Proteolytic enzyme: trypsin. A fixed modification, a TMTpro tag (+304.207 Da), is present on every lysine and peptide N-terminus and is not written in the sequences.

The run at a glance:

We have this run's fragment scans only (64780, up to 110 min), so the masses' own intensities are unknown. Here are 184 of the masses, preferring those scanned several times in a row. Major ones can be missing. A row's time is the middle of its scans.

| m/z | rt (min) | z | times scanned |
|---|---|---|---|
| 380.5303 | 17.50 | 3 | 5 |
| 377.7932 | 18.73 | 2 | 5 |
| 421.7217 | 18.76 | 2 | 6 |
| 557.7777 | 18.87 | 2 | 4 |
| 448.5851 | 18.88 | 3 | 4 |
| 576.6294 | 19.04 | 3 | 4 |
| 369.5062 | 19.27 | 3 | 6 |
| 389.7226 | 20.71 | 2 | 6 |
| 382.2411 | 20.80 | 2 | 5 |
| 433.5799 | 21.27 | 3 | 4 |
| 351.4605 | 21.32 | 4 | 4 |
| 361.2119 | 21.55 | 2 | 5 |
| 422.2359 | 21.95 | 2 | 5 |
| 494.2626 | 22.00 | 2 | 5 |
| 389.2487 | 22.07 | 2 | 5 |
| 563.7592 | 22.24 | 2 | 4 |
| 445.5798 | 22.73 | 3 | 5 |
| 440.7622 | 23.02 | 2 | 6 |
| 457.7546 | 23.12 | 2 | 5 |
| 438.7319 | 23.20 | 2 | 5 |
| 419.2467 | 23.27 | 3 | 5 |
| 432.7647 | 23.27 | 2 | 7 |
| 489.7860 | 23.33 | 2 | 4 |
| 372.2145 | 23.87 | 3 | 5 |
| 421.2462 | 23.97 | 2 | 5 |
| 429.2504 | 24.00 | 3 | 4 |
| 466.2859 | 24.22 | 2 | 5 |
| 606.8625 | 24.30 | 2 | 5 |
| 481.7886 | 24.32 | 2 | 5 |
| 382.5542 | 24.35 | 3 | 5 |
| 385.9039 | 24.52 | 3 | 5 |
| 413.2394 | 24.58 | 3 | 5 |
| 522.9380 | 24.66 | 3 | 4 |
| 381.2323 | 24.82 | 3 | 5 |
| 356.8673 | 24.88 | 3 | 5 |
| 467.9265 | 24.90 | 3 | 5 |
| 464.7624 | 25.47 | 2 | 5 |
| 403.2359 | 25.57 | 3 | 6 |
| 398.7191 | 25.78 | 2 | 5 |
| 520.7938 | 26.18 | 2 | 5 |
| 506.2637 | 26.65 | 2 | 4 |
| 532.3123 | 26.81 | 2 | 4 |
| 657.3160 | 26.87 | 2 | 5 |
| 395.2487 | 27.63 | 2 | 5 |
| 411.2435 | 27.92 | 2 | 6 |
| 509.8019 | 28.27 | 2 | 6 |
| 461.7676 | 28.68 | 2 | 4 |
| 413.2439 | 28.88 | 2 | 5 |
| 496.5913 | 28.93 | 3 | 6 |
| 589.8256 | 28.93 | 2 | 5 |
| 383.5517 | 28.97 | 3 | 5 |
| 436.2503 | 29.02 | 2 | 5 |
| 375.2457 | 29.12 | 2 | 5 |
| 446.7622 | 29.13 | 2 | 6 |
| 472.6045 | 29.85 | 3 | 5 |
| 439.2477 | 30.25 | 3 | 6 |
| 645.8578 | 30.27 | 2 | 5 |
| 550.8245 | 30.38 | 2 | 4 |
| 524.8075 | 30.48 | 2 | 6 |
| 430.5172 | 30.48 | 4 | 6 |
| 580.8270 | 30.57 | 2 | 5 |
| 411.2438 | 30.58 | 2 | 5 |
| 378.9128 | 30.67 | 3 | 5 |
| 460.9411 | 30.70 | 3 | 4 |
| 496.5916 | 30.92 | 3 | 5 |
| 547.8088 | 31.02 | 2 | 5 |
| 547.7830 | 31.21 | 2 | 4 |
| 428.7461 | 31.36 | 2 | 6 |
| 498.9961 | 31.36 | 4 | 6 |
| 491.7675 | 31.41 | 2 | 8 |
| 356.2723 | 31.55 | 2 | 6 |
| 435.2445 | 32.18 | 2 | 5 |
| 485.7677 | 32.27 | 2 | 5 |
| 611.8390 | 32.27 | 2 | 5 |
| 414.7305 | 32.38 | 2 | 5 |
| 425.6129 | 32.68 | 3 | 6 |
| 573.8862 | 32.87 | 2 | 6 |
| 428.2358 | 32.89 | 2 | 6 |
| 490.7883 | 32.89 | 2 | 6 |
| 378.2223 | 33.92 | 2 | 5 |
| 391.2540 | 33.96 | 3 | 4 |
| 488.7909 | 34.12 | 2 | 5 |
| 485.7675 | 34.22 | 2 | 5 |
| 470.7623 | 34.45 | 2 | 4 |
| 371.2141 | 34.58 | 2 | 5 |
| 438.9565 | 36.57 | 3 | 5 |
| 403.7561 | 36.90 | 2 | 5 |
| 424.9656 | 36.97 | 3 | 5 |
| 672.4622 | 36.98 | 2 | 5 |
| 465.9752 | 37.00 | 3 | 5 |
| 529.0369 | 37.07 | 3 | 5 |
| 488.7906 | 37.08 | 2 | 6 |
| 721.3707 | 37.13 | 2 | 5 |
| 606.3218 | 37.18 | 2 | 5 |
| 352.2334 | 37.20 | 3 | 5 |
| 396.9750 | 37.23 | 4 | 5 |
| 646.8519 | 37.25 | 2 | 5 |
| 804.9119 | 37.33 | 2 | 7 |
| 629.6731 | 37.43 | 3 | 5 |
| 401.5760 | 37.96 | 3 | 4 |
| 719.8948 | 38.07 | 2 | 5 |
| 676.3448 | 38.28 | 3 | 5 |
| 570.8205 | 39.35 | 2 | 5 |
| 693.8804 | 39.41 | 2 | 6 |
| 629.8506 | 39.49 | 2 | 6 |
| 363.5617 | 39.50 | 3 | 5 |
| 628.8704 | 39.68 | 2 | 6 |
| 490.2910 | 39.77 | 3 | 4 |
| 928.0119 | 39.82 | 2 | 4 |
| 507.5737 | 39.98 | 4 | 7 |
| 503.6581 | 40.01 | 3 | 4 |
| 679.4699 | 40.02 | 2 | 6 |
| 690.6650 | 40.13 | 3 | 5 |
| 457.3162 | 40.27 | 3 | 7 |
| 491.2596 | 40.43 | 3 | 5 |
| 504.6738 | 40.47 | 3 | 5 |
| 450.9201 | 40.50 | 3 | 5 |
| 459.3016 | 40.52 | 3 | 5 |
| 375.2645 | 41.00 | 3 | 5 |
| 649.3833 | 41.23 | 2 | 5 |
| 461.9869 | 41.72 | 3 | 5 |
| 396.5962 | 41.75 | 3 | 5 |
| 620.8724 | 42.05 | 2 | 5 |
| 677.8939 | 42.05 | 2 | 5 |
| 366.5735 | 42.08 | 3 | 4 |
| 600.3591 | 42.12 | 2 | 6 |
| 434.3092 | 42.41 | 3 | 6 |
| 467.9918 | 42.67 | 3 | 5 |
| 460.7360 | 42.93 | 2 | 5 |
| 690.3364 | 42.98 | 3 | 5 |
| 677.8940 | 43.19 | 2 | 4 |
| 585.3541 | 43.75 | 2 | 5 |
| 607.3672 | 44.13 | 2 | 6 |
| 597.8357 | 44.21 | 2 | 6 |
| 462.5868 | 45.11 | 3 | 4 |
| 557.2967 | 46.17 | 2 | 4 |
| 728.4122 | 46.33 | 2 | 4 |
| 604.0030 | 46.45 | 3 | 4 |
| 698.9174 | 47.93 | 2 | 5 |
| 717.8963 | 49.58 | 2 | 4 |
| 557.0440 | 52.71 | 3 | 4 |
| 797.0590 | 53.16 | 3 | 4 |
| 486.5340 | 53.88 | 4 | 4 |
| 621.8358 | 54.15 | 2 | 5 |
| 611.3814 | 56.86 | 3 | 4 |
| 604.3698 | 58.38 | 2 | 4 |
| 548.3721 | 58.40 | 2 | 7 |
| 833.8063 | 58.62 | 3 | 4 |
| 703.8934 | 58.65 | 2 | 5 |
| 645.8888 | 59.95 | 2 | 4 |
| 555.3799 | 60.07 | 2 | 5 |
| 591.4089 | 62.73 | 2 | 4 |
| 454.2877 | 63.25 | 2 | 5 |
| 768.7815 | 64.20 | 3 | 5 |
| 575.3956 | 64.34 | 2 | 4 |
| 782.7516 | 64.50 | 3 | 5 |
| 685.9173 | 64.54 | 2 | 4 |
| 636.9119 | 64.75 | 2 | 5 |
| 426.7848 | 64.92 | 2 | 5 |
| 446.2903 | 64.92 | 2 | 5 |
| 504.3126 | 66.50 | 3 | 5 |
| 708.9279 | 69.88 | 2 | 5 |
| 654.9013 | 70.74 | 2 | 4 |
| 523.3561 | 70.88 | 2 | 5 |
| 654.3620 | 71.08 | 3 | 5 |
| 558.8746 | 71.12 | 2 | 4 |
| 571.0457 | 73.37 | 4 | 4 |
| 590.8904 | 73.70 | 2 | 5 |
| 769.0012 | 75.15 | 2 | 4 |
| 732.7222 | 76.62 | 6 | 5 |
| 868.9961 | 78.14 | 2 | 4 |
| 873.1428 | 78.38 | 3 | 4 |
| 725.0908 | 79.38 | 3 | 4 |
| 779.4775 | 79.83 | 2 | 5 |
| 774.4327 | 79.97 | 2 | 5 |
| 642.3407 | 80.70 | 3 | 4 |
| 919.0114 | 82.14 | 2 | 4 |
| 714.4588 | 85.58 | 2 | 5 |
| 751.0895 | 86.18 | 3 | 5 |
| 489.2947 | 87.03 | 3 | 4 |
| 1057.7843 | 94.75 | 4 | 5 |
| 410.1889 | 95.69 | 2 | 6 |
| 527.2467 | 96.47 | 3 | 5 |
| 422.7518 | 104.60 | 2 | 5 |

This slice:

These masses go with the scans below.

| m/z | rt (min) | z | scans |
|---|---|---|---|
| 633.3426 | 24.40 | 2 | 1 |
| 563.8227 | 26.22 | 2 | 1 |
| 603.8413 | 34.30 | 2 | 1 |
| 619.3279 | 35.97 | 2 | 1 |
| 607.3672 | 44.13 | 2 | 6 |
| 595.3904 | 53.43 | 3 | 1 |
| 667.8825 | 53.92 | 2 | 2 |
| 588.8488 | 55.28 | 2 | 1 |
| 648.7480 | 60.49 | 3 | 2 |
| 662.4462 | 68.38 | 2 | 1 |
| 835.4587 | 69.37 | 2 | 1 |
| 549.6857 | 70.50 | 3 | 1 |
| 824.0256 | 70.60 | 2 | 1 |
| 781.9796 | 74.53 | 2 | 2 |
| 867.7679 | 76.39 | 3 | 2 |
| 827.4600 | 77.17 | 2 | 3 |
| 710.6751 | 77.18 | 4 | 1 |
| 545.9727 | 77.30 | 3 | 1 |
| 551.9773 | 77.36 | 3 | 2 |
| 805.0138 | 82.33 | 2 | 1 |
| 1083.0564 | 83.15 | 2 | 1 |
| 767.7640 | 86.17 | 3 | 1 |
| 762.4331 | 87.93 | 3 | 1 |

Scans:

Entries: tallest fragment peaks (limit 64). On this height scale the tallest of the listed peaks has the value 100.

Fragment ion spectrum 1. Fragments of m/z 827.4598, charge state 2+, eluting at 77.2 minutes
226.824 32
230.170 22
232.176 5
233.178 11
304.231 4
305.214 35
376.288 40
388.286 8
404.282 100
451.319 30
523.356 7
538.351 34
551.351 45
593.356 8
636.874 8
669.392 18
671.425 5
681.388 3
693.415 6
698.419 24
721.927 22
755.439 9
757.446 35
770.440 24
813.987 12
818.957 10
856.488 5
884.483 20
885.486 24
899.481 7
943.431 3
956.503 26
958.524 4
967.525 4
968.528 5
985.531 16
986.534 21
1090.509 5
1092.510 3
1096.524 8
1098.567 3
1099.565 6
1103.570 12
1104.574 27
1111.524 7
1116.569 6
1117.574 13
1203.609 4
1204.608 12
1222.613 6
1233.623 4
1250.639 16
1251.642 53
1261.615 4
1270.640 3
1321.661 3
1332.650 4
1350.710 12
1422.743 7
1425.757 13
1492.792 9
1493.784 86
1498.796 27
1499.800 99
Ions assigned:
451.32: y(1)+ +K
538.35: y(2)+ +S
669.39: y(3)+ +M
770.44: y(4)+ +T
899.48: y(5)+ +E
956.50: y(6)+ +G
1103.57: y(7)+ +F
1250.64: y(8)+ +F
404.28: b(1)+ +V
551.35: b(2)+ +F
698.42: b(3)+ +F
755.44: b(4)+ +G
884.48: b(5)+ +E
985.53: b(6)+ +T
1116.57: b(7)+ +M
1203.61: b(8)+ +S
1233.62: y(8)-NH3+
967.53: b(6)-H2O+
1098.57: b(7)-H2O+
376.29: a(1)+
523.36: a(2)+
856.49: a(5)+
305.21: intact tag
968.53: b(6)-H2O+ iso1
Sequence: VFFGETMSK
How sure: high

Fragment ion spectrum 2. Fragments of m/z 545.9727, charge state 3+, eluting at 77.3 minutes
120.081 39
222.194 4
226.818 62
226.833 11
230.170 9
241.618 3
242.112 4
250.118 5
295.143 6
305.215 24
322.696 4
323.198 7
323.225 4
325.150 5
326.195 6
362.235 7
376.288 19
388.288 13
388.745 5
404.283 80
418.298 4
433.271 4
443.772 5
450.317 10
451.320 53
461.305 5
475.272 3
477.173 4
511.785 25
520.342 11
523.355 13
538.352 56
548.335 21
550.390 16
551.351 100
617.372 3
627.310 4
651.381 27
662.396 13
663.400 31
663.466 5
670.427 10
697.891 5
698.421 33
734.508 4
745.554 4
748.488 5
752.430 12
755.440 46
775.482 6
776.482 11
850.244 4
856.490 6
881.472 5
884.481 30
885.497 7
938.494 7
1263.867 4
Ions assigned:
451.32: y(1)+ +K
538.35: y(2)+ +S
752.43: y(4)+ +T(-h2o)M
881.47: y(5)+ +E
938.49: y(6)+ +G
404.28: b(1)+ +V
551.35: b(2)+ +F
698.42: b(3)+ +F
755.44: b(4)+ +G
884.48: b(5)+ +E
520.34: y(2)-H2O+
651.38: y(3)-H2O+
326.20: y(3)-H2O++
376.29: a(1)+
523.36: a(2)+
670.43: a(3)+
856.49: a(5)+
295.14: int(FF)
120.08: Imm-F
305.22: intact tag
Sequence: VFFGET(-h2o)MSK
How sure: very low
Next best: VFFGETMS(-h2o)K, very low

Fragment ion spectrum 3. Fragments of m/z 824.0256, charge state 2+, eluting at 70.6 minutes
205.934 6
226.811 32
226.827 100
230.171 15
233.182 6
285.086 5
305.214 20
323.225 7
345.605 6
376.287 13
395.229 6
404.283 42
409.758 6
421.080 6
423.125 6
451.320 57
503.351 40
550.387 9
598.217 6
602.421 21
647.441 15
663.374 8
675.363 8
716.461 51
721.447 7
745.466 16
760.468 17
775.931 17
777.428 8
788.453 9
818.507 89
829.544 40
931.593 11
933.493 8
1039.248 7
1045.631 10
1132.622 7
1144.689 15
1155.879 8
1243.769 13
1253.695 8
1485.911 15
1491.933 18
Ions assigned:
451.32: y(1)+ +K
550.39: y(2)+ +V
721.45: y(4)+ +GN
818.51: y(5)+ +P
409.76: y(5)++
931.59: y(6)+ +L
1045.63: y(7)+ +N
1144.69: y(8)+ +V
1243.77: y(9)+ +V
404.28: b(1)+ +V
503.35: b(2)+ +V
602.42: b(3)+ +V
716.46: b(4)+ +N
829.54: b(5)+ +L
376.29: a(1)+
305.21: intact tag
Sequence: VVVNLPGNVK
How sure: high

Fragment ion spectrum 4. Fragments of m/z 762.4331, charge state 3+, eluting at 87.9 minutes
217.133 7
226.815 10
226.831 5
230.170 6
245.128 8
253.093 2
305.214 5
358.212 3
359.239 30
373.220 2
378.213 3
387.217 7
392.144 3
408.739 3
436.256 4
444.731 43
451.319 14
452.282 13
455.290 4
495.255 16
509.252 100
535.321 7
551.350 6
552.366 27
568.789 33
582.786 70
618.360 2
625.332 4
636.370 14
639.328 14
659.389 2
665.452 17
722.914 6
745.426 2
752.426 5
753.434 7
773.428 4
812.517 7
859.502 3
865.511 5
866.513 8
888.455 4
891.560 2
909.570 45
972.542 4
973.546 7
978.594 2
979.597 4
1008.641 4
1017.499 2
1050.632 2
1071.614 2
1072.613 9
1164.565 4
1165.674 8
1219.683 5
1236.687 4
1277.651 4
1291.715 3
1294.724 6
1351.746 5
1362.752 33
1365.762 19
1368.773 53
Ions assigned:
451.32: y(1)+ +K
552.37: y(2)+ +T
665.45: y(3)+ +L
812.52: y(4)+ +F
909.57: y(5)+ +P
455.29: y(5)++
1008.64: y(6)+ +V
436.26: b(1)+ +M
535.32: b(2)+ +V
636.37: b(3)+ +T
773.43: b(4)+ +H
387.22: b(4)++
888.46: b(5)+ +D
444.73: b(5)++
1017.50: b(6)+ +E
509.25: b(6)++
1164.57: b(7)+ +F
582.79: b(7)++
1277.65: b(8)+ +L
639.33: b(8)++
891.56: y(5)-H2O+
618.36: b(3)-H2O+
378.21: b(4)-H2O++
217.13: int(PF-CO)
245.13: int(PF)
253.09: int(HD)
358.21: int(PFL)
392.14: int(DEF)
305.21: intact tag
Sequence: MVTHDEFLVPFLTK
How sure: high
Probably mixed in: FVNSILADAIR/2 at m/z 761.95, with y(3)+ 359.24, b(2)+ 551.35, b(4)+ 752.43, b(5)+ 865.51, y(9)+ 972.54, b(6)+ 978.59, y(10)+ 1071.61

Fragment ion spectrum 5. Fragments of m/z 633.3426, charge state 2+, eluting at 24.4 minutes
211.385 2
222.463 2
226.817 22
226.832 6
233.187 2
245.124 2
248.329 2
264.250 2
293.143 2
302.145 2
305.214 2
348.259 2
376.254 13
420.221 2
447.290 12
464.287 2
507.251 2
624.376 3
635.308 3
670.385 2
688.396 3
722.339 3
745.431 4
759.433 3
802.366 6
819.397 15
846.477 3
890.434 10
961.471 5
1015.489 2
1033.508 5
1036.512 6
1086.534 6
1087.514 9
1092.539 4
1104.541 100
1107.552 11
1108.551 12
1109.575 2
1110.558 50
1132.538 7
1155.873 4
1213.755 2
Ions assigned:
420.22: y(4)+
507.25: y(5)+ +S
635.31: y(7)+ +GA
722.34: y(8)+ +S
819.40: y(9)+ +P
890.43: y(10)+ +A
376.25: b(1)+ +A
447.29: b(2)+ +A
688.40: b(5)+ +PSG
759.43: b(6)+ +A
245.12: y(2)-NH3+
302.15: y(3)-NH3+
802.37: y(9)-NH3+
670.39: b(5)-H2O+
348.26: a(1)+
305.21: intact tag
Sequence: AAPSGASTGSR
How sure: high

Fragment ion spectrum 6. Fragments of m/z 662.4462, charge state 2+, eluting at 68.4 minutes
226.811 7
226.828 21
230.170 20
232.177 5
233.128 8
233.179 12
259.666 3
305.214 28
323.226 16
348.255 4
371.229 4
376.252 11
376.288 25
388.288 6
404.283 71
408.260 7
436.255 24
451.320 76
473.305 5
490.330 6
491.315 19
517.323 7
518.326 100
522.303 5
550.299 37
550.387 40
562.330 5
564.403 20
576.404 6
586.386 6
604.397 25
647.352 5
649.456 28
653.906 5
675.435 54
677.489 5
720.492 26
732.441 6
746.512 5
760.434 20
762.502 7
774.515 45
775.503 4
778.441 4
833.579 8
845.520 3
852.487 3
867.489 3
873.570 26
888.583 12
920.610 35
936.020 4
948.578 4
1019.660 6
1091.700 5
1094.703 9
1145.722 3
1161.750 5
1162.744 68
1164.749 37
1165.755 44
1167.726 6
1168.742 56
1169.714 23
Ions assigned:
451.32: y(1)+ +K
550.39: y(2)+ +V
649.46: y(3)+ +V
720.49: y(4)+ +A
833.58: y(5)+ +L
920.61: y(6)+ +S
404.28: b(1)+ +V
491.32: b(2)+ +S
604.40: b(3)+ +L
675.44: b(4)+ +A
873.57: b(6)+ +VV
473.31: b(2)-H2O+
586.39: b(3)-H2O+
376.29: a(1)+
576.40: a(3)+
371.23: int(SLAV)
305.21: intact tag
Sequence: VSLAVVK
How sure: high

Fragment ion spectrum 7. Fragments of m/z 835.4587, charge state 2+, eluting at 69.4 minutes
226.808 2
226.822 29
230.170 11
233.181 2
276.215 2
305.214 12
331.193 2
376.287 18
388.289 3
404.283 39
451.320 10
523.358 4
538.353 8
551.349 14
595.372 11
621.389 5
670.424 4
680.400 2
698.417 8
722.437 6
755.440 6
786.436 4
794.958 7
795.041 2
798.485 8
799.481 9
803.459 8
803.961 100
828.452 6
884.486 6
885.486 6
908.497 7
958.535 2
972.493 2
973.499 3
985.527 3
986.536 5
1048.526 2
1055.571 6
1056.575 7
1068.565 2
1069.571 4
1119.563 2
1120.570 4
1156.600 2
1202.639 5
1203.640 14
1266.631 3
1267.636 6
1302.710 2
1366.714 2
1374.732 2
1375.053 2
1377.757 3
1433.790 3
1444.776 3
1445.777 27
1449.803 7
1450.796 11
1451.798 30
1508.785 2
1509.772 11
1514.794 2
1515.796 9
Compared with scan 1, this peptide measures about 16.00 Da heavier. The peaks in common include that scan's b(1)+, b(2)+, b(3)+, b(4)+, b(5)+, b(6)+, y(1)+ and y(2)+. Shifted by that mass: that scan's y(4)+ to 786.44, y(6)+ to 972.49, y(7)+ to 1119.56, y(8)+ to 1266.63.
Ions assigned:
451.32: y(1)+ +K
538.35: y(2)+ +S
786.44: y(4)+ +TM(ox)
972.49: y(6)+ +GE
1119.56: y(7)+ +F
1266.63: y(8)+ +F
404.28: b(1)+ +V
551.35: b(2)+ +F
698.42: b(3)+ +F
755.44: b(4)+ +G
884.49: b(5)+ +E
985.53: b(6)+ +T
621.39: y(3)-CH4SO+
722.44: y(4)-CH4SO+
908.50: y(6)-CH4SO+
1055.57: y(7)-CH4SO+
1202.64: y(8)-CH4SO+
680.40: b(3)-H2O+
1068.57: b(7)-CH4SO+
376.29: a(1)+
523.36: a(2)+
670.42: a(3)+
803.46: precursor-CH4SO++
305.21: intact tag
885.49: b(5)+ iso1
1056.58: y(7)-CH4SO+ iso1
Sequence: VFFGETM(ox)SK
How sure: high

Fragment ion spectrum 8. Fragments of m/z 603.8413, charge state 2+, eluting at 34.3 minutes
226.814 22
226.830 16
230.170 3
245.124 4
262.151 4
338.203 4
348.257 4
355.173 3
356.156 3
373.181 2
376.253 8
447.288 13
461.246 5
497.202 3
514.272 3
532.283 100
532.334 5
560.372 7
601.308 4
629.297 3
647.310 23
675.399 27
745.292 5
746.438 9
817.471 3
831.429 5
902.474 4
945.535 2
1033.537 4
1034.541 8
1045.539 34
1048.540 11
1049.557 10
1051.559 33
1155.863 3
Ions assigned:
262.15: y(2)+ +SR
461.25: y(4)+ +AQ
532.28: y(5)+ +A
647.31: y(6)+ +N(deam)
831.43: y(8)+ +AL
376.25: b(1)+ +A
447.29: b(2)+ +A
560.37: b(3)+ +L
675.40: b(4)+ +N(deam)
746.44: b(5)+ +A
817.47: b(6)+ +A
945.54: b(7)+ +Q
245.12: y(2)-NH3+
373.18: y(3)-NH3+
514.27: y(5)-H2O+
629.30: y(6)-H2O+
348.26: a(1)+
Sequence: AALN(deam)AAQSR
How sure: high

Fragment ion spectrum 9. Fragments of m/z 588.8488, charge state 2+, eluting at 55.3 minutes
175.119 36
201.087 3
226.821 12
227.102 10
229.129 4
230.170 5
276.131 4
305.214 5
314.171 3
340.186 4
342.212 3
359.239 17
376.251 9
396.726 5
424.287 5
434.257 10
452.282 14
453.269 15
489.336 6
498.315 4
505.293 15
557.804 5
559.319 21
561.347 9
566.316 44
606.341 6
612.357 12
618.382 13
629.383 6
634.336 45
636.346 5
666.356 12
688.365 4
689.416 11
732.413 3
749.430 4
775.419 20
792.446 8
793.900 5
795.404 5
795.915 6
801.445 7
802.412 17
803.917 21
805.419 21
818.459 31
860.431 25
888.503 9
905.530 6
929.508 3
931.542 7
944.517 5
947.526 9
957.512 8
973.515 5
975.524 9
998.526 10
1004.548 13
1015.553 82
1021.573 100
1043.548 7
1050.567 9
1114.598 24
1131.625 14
Ions assigned:
175.12: y(1)+ +R
359.24: y(3)+ +LA
559.32: y(5)+ +AE
688.37: y(6)+ +E
801.45: y(7)+ +I
376.25: b(1)+ +A
489.34: b(2)+ +I
618.38: b(3)+ +E
689.42: b(4)+ +A
818.46: b(5)+ +E
931.54: b(6)+ +L
229.13: y(2)-NH3+
342.21: y(3)-NH3+
305.21: intact tag
Sequence: AIEAELAR
How sure: high
Probably mixed in: EAEPEIYNAIRR/3 at m/z 588.99, with b(2)+ 505.29, y(5)+ 629.38, b(3)+ 634.34, y(6)+ 792.45, b(5)+ 860.43, y(7)+ 905.53, b(6)+ 973.52, y(9)+ 1131.63

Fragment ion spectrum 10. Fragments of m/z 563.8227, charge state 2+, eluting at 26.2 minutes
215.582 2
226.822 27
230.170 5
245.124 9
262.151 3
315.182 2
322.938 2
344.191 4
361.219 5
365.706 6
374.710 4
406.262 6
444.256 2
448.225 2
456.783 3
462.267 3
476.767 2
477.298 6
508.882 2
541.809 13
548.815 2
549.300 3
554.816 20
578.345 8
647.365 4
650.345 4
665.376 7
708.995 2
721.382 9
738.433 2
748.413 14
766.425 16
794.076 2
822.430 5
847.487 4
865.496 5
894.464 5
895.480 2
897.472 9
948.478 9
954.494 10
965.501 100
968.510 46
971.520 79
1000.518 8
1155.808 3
Ions assigned:
262.15: y(2)+ +SR
361.22: y(3)+ +V
462.27: y(4)+ +T
549.30: y(5)+ +S
650.35: y(6)+ +T
721.38: y(7)+ +A
406.26: b(1)+ +T
477.30: b(2)+ +A
578.35: b(3)+ +T
665.38: b(4)+ +S
766.43: b(5)+ +T
865.50: b(6)+ +V
245.12: y(2)-NH3+
344.19: y(3)-NH3+
444.26: y(4)-H2O+
647.37: b(4)-H2O+
748.41: b(5)-H2O+
847.49: b(6)-H2O+
738.43: a(5)+
554.82: precursor-H2O++
Sequence: TATSTVSR
How sure: high

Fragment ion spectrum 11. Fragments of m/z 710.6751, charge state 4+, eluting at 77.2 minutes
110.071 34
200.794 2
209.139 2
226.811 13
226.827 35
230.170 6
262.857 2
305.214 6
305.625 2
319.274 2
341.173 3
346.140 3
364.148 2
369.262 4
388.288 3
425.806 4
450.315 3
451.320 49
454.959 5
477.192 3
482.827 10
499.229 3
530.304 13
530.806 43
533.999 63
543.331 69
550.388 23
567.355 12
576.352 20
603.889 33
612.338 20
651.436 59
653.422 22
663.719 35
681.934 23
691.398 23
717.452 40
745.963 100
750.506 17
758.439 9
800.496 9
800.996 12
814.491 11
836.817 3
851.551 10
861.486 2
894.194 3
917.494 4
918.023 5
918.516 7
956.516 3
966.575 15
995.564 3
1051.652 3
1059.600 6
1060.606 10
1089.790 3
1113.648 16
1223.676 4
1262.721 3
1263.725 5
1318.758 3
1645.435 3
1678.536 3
Ions assigned:
451.32: y(1)+ +K
550.39: y(2)+ +V
651.44: y(3)+ +T
750.51: y(4)+ +V
851.55: y(5)+ +T
966.58: y(6)+ +D
1113.65: y(7)+ +F
369.26: b(1)++ +K
425.81: b(2)++ +L
482.83: b(3)++ +N
603.89: b(5)++ +LE
653.42: b(6)++ +V
681.93: b(7)++ +G
717.45: b(8)++ +A
745.96: b(9)++ +G
814.49: b(10)++ +H
543.33: b(10)+++
576.35: b(11)+++ +V
663.72: b(13)+++ +FD
346.14: int(FDT-H2O)
364.15: int(FDT)
499.23: int(HVFD)
110.07: Imm-H
305.21: intact tag
Sequence: KLNLEVGAGHVFDTVTVK
How sure: high

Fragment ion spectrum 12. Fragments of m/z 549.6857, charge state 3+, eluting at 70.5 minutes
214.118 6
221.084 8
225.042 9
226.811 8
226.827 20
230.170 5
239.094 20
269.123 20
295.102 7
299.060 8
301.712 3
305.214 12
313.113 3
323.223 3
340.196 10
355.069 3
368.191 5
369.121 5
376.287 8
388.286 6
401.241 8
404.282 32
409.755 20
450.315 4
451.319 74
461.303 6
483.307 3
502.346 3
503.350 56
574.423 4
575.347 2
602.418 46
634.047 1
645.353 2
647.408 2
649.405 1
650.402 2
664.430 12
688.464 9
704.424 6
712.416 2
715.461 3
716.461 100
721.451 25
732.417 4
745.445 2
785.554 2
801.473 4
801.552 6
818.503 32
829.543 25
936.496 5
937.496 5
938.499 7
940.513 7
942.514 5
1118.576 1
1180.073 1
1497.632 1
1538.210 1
The same neutral mass as scan 3, at another charge and at about the same time. Shared peaks include that scan's b(2)+, b(3)+, b(4)+, b(5)+, y(1)+, y(4)+, y(5)+ and y(5)++.
Ions assigned:
451.32: y(1)+ +K
664.43: y(3)+ +NV
721.45: y(4)+ +G
818.50: y(5)+ +P
409.76: y(5)++
404.28: b(1)+ +V
503.35: b(2)+ +V
602.42: b(3)+ +V
716.46: b(4)+ +N
829.54: b(5)+ +L
647.41: y(3)-NH3+
704.42: y(4)-NH3+
801.47: y(5)-NH3+
401.24: y(5)-NH3++
376.29: a(1)+
574.42: a(3)+
688.46: a(4)+
801.55: a(5)+
214.12: int(VN)
269.12: int(PGN)
368.19: int(PGNV)
305.21: intact tag
Sequence: VVVNLPGNVK
How sure: high

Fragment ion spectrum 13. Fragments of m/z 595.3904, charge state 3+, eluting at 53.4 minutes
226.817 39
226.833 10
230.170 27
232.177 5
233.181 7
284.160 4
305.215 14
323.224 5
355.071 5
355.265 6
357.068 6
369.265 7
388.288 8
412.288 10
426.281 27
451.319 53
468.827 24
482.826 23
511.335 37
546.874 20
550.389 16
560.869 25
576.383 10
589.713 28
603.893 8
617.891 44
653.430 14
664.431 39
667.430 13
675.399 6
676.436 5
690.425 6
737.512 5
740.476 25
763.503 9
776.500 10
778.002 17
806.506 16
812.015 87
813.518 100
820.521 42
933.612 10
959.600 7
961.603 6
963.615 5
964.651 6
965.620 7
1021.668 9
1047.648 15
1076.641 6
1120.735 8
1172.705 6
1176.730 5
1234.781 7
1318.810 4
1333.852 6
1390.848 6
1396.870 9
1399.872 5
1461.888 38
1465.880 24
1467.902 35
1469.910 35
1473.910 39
Ions assigned:
451.32: y(1)+ +K
550.39: y(2)+ +V
664.43: y(3)+ +N
763.50: y(4)+ +V
820.52: y(5)+ +G
933.61: y(6)+ +I
1047.65: y(7)+ +N
737.51: b(1)+ +K
369.27: b(1)++
426.28: b(2)++ +N
964.65: b(3)+ +I
482.83: b(3)++
1021.67: b(4)+ +G
511.34: b(4)++
1120.74: b(5)+ +V
560.87: b(5)++
1234.78: b(6)+ +N
617.89: b(6)++
1333.85: b(7)+ +V
667.43: b(7)++
589.71: precursor-NH3+++
305.22: intact tag
Sequence: KNIGVNVK
How sure: high

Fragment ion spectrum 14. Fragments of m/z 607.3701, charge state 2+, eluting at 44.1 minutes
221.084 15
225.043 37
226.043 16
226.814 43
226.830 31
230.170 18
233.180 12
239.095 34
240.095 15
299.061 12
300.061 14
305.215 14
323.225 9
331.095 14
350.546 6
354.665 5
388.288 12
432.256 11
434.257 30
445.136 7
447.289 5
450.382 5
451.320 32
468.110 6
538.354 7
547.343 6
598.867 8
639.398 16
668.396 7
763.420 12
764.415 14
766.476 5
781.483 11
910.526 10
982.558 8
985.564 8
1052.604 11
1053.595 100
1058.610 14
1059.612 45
Ions assigned: no assignments
Sequence: unknown

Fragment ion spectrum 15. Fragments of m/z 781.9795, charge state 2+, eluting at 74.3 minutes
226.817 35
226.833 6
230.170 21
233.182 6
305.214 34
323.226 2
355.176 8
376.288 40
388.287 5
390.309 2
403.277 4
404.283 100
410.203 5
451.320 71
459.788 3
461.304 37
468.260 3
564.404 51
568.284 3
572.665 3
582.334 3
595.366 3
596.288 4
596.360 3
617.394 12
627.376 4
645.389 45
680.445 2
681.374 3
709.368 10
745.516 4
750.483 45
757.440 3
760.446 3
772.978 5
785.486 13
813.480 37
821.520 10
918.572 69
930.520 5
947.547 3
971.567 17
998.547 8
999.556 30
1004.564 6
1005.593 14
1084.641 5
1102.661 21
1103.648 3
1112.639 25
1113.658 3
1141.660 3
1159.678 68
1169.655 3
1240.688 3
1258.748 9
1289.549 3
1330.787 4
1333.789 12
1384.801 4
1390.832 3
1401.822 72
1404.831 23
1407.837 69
Ions assigned:
451.32: y(1)+ +K
564.40: y(2)+ +L
750.48: y(3)+ +W
821.52: y(4)+ +A
918.57: y(5)+ +P
459.79: y(5)++
1102.66: y(7)+ +PS
1159.68: y(8)+ +G
404.28: b(1)+ +V
461.30: b(2)+ +G
645.39: b(4)+ +PS
813.48: b(6)+ +PA
999.56: b(7)+ +W
1112.64: b(8)+ +L
1084.64: y(7)-H2O+
1141.66: y(8)-H2O+
627.38: b(4)-H2O+
376.29: a(1)+
617.39: a(4)+
785.49: a(6)+
971.57: a(7)+
772.98: precursor-H2O++
355.18: int(PAW)
468.26: int(PAWL)
305.21: intact tag
Sequence: VGPSPAWLK
How sure: high

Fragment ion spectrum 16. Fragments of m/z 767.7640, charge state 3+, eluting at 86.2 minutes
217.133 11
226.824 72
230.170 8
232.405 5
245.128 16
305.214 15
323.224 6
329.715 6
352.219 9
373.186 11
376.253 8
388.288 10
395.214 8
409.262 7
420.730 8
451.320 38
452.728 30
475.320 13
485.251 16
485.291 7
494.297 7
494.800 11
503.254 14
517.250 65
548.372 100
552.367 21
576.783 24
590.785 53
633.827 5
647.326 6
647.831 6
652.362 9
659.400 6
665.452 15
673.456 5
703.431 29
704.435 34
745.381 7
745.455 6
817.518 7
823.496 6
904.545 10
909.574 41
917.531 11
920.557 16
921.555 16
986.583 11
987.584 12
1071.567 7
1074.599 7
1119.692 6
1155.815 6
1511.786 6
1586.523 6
Against scan 4, the neutral mass is about 15.99 Da heavier. Shared peaks include scan 4's y(1)+, y(2)+, y(3)+ and y(5)+. Shifted by that mass, divided by the ion's charge: that scan's b(3)+ to 652.36, b(4)++ to 395.21, b(5)++ to 452.73, b(6)++ to 517.25, b(7)++ to 590.79.
Ions assigned:
451.32: y(1)+ +K
552.37: y(2)+ +T
665.45: y(3)+ +L
909.57: y(5)+ +PF
652.36: b(3)+ +M(ox)VT
395.21: b(4)++ +H
452.73: b(5)++ +D
517.25: b(6)++ +E
590.79: b(7)++ +F
647.33: b(8)++ +L
745.38: b(10)++ +VP
305.21: intact tag
647.83: b(8)++ iso1
Sequence: M(ox)VTHDEFLVPFLTK
How sure: high

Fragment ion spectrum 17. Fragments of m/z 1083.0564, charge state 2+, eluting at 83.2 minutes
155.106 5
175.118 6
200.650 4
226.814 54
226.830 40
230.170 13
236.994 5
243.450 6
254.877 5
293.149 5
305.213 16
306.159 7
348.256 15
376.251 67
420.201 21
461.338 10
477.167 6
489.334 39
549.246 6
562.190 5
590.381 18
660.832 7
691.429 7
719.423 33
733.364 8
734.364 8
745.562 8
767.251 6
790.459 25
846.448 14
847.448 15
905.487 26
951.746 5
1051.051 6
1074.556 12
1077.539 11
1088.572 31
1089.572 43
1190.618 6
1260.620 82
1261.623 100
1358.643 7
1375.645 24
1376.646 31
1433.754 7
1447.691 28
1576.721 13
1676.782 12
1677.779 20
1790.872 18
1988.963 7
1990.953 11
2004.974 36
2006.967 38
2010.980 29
Ions assigned:
175.12: y(1)+ +R
306.16: y(2)+ +M
420.20: y(3)+ +N
549.25: y(4)+ +E
733.36: y(6)+ +AI
846.45: y(7)+ +L
1088.57: y(9)+ +IE
1260.62: y(11)+ +GD
1375.65: y(12)+ +N(deam)
1676.78: y(15)+ +TEA
376.25: b(1)+ +A
489.33: b(2)+ +L
590.38: b(3)+ +T
719.42: b(4)+ +E
790.46: b(5)+ +A
905.49: b(6)+ +N(deam)
1077.54: b(8)+ +GD
1190.62: b(9)+ +I
348.26: a(1)+
461.34: a(2)+
691.43: a(4)+
305.21: intact tag
1261.62: y(11)+ iso1
1376.65: y(12)+ iso1
1677.78: y(15)+ iso1
Sequence: ALTEAN(deam)GDIELAIENMR
How sure: high

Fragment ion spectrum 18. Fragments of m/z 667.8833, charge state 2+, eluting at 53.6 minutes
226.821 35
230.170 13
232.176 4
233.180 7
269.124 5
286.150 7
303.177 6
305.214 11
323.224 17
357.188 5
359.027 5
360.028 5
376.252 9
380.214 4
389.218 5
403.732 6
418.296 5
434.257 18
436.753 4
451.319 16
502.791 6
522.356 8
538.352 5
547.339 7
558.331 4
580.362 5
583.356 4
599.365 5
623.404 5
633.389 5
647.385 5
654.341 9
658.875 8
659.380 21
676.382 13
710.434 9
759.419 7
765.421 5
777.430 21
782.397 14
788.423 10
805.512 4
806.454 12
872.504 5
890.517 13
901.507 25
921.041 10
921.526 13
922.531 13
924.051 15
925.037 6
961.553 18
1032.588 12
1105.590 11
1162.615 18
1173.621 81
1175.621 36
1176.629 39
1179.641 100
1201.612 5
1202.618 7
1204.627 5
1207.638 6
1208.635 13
Ions assigned:
303.18: y(2)+ +QR
558.33: y(5)+ +LAA
659.38: y(6)+ +T
788.42: y(7)+ +E
901.51: y(8)+ +I
434.26: b(1)+ +E
547.34: b(2)+ +I
676.38: b(3)+ +E
777.43: b(4)+ +T
890.52: b(5)+ +L
961.55: b(6)+ +A
1032.59: b(7)+ +A
286.15: y(2)-NH3+
357.19: y(3)-NH3+
759.42: b(4)-H2O+
872.50: b(5)-H2O+
658.88: precursor-H2O++
305.21: intact tag
Sequence: EIETLAAQR
How sure: high

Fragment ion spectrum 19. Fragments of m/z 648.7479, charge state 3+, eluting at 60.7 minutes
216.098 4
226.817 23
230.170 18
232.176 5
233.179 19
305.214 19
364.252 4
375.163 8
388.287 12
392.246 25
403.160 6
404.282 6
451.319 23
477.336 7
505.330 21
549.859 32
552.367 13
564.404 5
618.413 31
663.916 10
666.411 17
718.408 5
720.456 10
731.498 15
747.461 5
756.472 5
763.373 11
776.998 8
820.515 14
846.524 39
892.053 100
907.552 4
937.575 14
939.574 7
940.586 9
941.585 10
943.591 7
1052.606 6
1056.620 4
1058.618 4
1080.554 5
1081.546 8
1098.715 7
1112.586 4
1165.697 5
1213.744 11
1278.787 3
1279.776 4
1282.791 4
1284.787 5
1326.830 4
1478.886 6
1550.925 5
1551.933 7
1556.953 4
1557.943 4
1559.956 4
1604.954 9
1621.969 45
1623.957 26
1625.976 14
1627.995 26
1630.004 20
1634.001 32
Ions assigned:
451.32: y(1)+ +K
552.37: y(2)+ +T
666.41: y(3)+ +N
1098.72: y(4)+ +K
549.86: y(4)++
1213.74: y(5)+ +D
1326.83: y(6)+ +I
663.92: y(6)++
720.46: y(7)++ +L
777.00: y(8)++ +I
392.25: b(1)+ +S
505.33: b(2)+ +I
618.41: b(3)+ +L
731.50: b(4)+ +I
846.52: b(5)+ +D
747.46: b(8)++ +KNT
364.25: a(1)+
477.34: a(2)+
305.21: intact tag
Sequence: SILIDKNTK
How sure: high

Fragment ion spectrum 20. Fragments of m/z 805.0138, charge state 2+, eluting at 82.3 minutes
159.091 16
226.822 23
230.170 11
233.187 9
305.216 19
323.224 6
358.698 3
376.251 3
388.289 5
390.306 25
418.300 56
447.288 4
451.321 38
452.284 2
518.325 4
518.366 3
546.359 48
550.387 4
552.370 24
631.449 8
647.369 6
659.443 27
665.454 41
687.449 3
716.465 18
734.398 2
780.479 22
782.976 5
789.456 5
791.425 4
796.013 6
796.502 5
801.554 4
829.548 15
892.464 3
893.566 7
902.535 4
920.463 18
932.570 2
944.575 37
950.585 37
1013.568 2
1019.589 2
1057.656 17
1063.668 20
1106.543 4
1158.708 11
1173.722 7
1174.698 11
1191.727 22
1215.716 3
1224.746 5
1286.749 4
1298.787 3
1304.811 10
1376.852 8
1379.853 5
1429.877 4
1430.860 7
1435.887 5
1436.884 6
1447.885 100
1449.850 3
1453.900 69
Ions assigned:
451.32: y(1)+ +K
552.37: y(2)+ +T
665.45: y(3)+ +L
780.48: y(4)+ +D
893.57: y(5)+ +L
447.29: y(5)++
950.59: y(6)+ +G
1063.67: y(7)+ +L
1191.73: y(8)+ +Q
418.30: b(1)+ +I
546.36: b(2)+ +Q
659.44: b(3)+ +L
716.47: b(4)+ +G
829.55: b(5)+ +L
944.58: b(6)+ +D
1057.66: b(7)+ +L
1158.71: b(8)+ +T
932.57: y(6)-H2O+
1173.72: y(8)-H2O+
1174.70: y(8)-NH3+
390.31: a(1)+
518.37: a(2)+
631.45: a(3)+
801.55: a(5)+
796.01: precursor-H2O++
796.50: precursor-NH3++
305.22: intact tag
Sequence: IQLGLDLTK
How sure: medium
Next best: IQLGIDLTK, very low

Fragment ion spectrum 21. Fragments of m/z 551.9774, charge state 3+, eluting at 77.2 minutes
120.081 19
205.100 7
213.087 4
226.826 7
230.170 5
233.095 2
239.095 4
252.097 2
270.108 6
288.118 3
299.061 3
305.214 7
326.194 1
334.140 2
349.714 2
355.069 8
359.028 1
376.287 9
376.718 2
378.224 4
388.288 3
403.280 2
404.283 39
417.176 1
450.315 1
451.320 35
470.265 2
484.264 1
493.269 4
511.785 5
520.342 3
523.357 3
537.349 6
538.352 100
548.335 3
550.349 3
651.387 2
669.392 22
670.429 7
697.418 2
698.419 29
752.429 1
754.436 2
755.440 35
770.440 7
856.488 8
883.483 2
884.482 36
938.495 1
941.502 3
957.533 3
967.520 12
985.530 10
The same neutral mass as scan 1, at another charge and at about the same time. The peaks in common include that scan's b(3)+, b(4)+, b(5)+, b(6)+, y(1)+, y(2)+, y(3)+ and y(4)+.
Ions assigned:
451.32: y(1)+ +K
538.35: y(2)+ +S
669.39: y(3)+ +M
770.44: y(4)+ +T
404.28: b(1)+ +V
698.42: b(3)+ +FF
755.44: b(4)+ +G
884.48: b(5)+ +E
985.53: b(6)+ +T
520.34: y(2)-H2O+
651.39: y(3)-H2O+
326.19: y(3)-H2O++
752.43: y(4)-H2O+
376.72: y(4)-H2O++
938.50: y(6)-H2O+
967.52: b(6)-H2O+
376.29: a(1)+
523.36: a(2)+
670.43: a(3)+
856.49: a(5)+
957.53: a(6)+
205.10: int(TM-CO)
233.10: int(TM)
270.11: int(GET-H2O)
288.12: int(GET)
334.14: int(FGE)
120.08: Imm-F
305.21: intact tag
Sequence: VFFGETMSK
How sure: high

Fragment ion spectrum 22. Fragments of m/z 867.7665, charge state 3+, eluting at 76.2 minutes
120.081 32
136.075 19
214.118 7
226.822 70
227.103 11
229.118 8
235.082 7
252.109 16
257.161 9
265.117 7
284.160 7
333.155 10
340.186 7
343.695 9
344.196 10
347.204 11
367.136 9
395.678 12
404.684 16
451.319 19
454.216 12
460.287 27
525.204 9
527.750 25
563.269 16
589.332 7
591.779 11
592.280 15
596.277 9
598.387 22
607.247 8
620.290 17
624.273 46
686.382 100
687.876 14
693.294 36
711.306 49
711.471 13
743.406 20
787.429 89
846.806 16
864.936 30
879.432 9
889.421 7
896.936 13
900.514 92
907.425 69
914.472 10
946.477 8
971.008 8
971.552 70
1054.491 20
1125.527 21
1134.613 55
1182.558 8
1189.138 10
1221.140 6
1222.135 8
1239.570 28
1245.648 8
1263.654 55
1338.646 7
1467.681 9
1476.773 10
Ions assigned: no assignments
Sequence: no reliable match

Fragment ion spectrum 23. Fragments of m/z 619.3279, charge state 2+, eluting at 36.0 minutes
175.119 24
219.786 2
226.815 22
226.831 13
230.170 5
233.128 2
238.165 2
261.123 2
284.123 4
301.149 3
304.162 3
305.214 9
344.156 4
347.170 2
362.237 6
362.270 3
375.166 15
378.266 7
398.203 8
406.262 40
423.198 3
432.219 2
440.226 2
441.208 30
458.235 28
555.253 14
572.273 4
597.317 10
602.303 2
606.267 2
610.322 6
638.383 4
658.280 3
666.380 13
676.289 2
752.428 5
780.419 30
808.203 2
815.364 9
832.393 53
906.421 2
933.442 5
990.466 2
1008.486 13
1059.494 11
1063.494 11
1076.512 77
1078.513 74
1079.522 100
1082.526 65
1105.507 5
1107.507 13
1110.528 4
Ions assigned:
175.12: y(1)+ +R
304.16: y(2)+ +E
458.24: y(4)+ +PG
572.27: y(5)+ +N
832.39: y(7)+ +PY
406.26: b(1)+ +T
666.38: b(3)+ +PY
780.42: b(4)+ +N
344.16: y(3)-NH3+
440.23: y(4)-H2O+
441.21: y(4)-NH3+
555.25: y(5)-NH3+
815.36: y(7)-NH3+
378.27: a(1)+
638.38: a(3)+
752.43: a(4)+
610.32: precursor-H2O++
284.12: int(PGE)
375.17: int(PYN)
658.28: int(PYNPGE)
305.21: intact tag
Sequence: TPYNPGER
How sure: fairly high

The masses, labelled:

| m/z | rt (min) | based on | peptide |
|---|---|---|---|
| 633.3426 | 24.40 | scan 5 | AAPSGASTGSR |
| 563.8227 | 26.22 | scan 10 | TATSTVSR |
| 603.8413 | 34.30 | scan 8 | AALN(deam)AAQSR |
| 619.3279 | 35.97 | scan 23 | TPYNPGER |
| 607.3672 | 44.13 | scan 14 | not assigned |
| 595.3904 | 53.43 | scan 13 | KNIGVNVK |
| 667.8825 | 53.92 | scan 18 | EIETLAAQR |
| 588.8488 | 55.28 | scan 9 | AIEAELAR |
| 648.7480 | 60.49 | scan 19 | SILIDKNTK |
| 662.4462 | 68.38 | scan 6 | VSLAVVK |
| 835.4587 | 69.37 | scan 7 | VFFGETM(ox)SK |
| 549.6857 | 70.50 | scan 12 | VVVNLPGNVK |
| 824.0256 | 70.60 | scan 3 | VVVNLPGNVK |
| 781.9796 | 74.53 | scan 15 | VGPSPAWLK |
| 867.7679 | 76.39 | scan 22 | not assigned |
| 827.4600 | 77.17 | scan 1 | VFFGETMSK |
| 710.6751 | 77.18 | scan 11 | KLNLEVGAGHVFDTVTVK |
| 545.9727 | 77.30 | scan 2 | VFFGET(-h2o)MSK (only a guess) |
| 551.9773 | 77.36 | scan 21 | VFFGETMSK |
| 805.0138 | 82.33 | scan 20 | IQLGLDLTK (I or L uncertain) |
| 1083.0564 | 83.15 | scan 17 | ALTEAN(deam)GDIELAIENMR |
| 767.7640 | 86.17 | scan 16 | M(ox)VTHDEFLVPFLTK |
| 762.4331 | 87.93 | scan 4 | MVTHDEFLVPFLTK |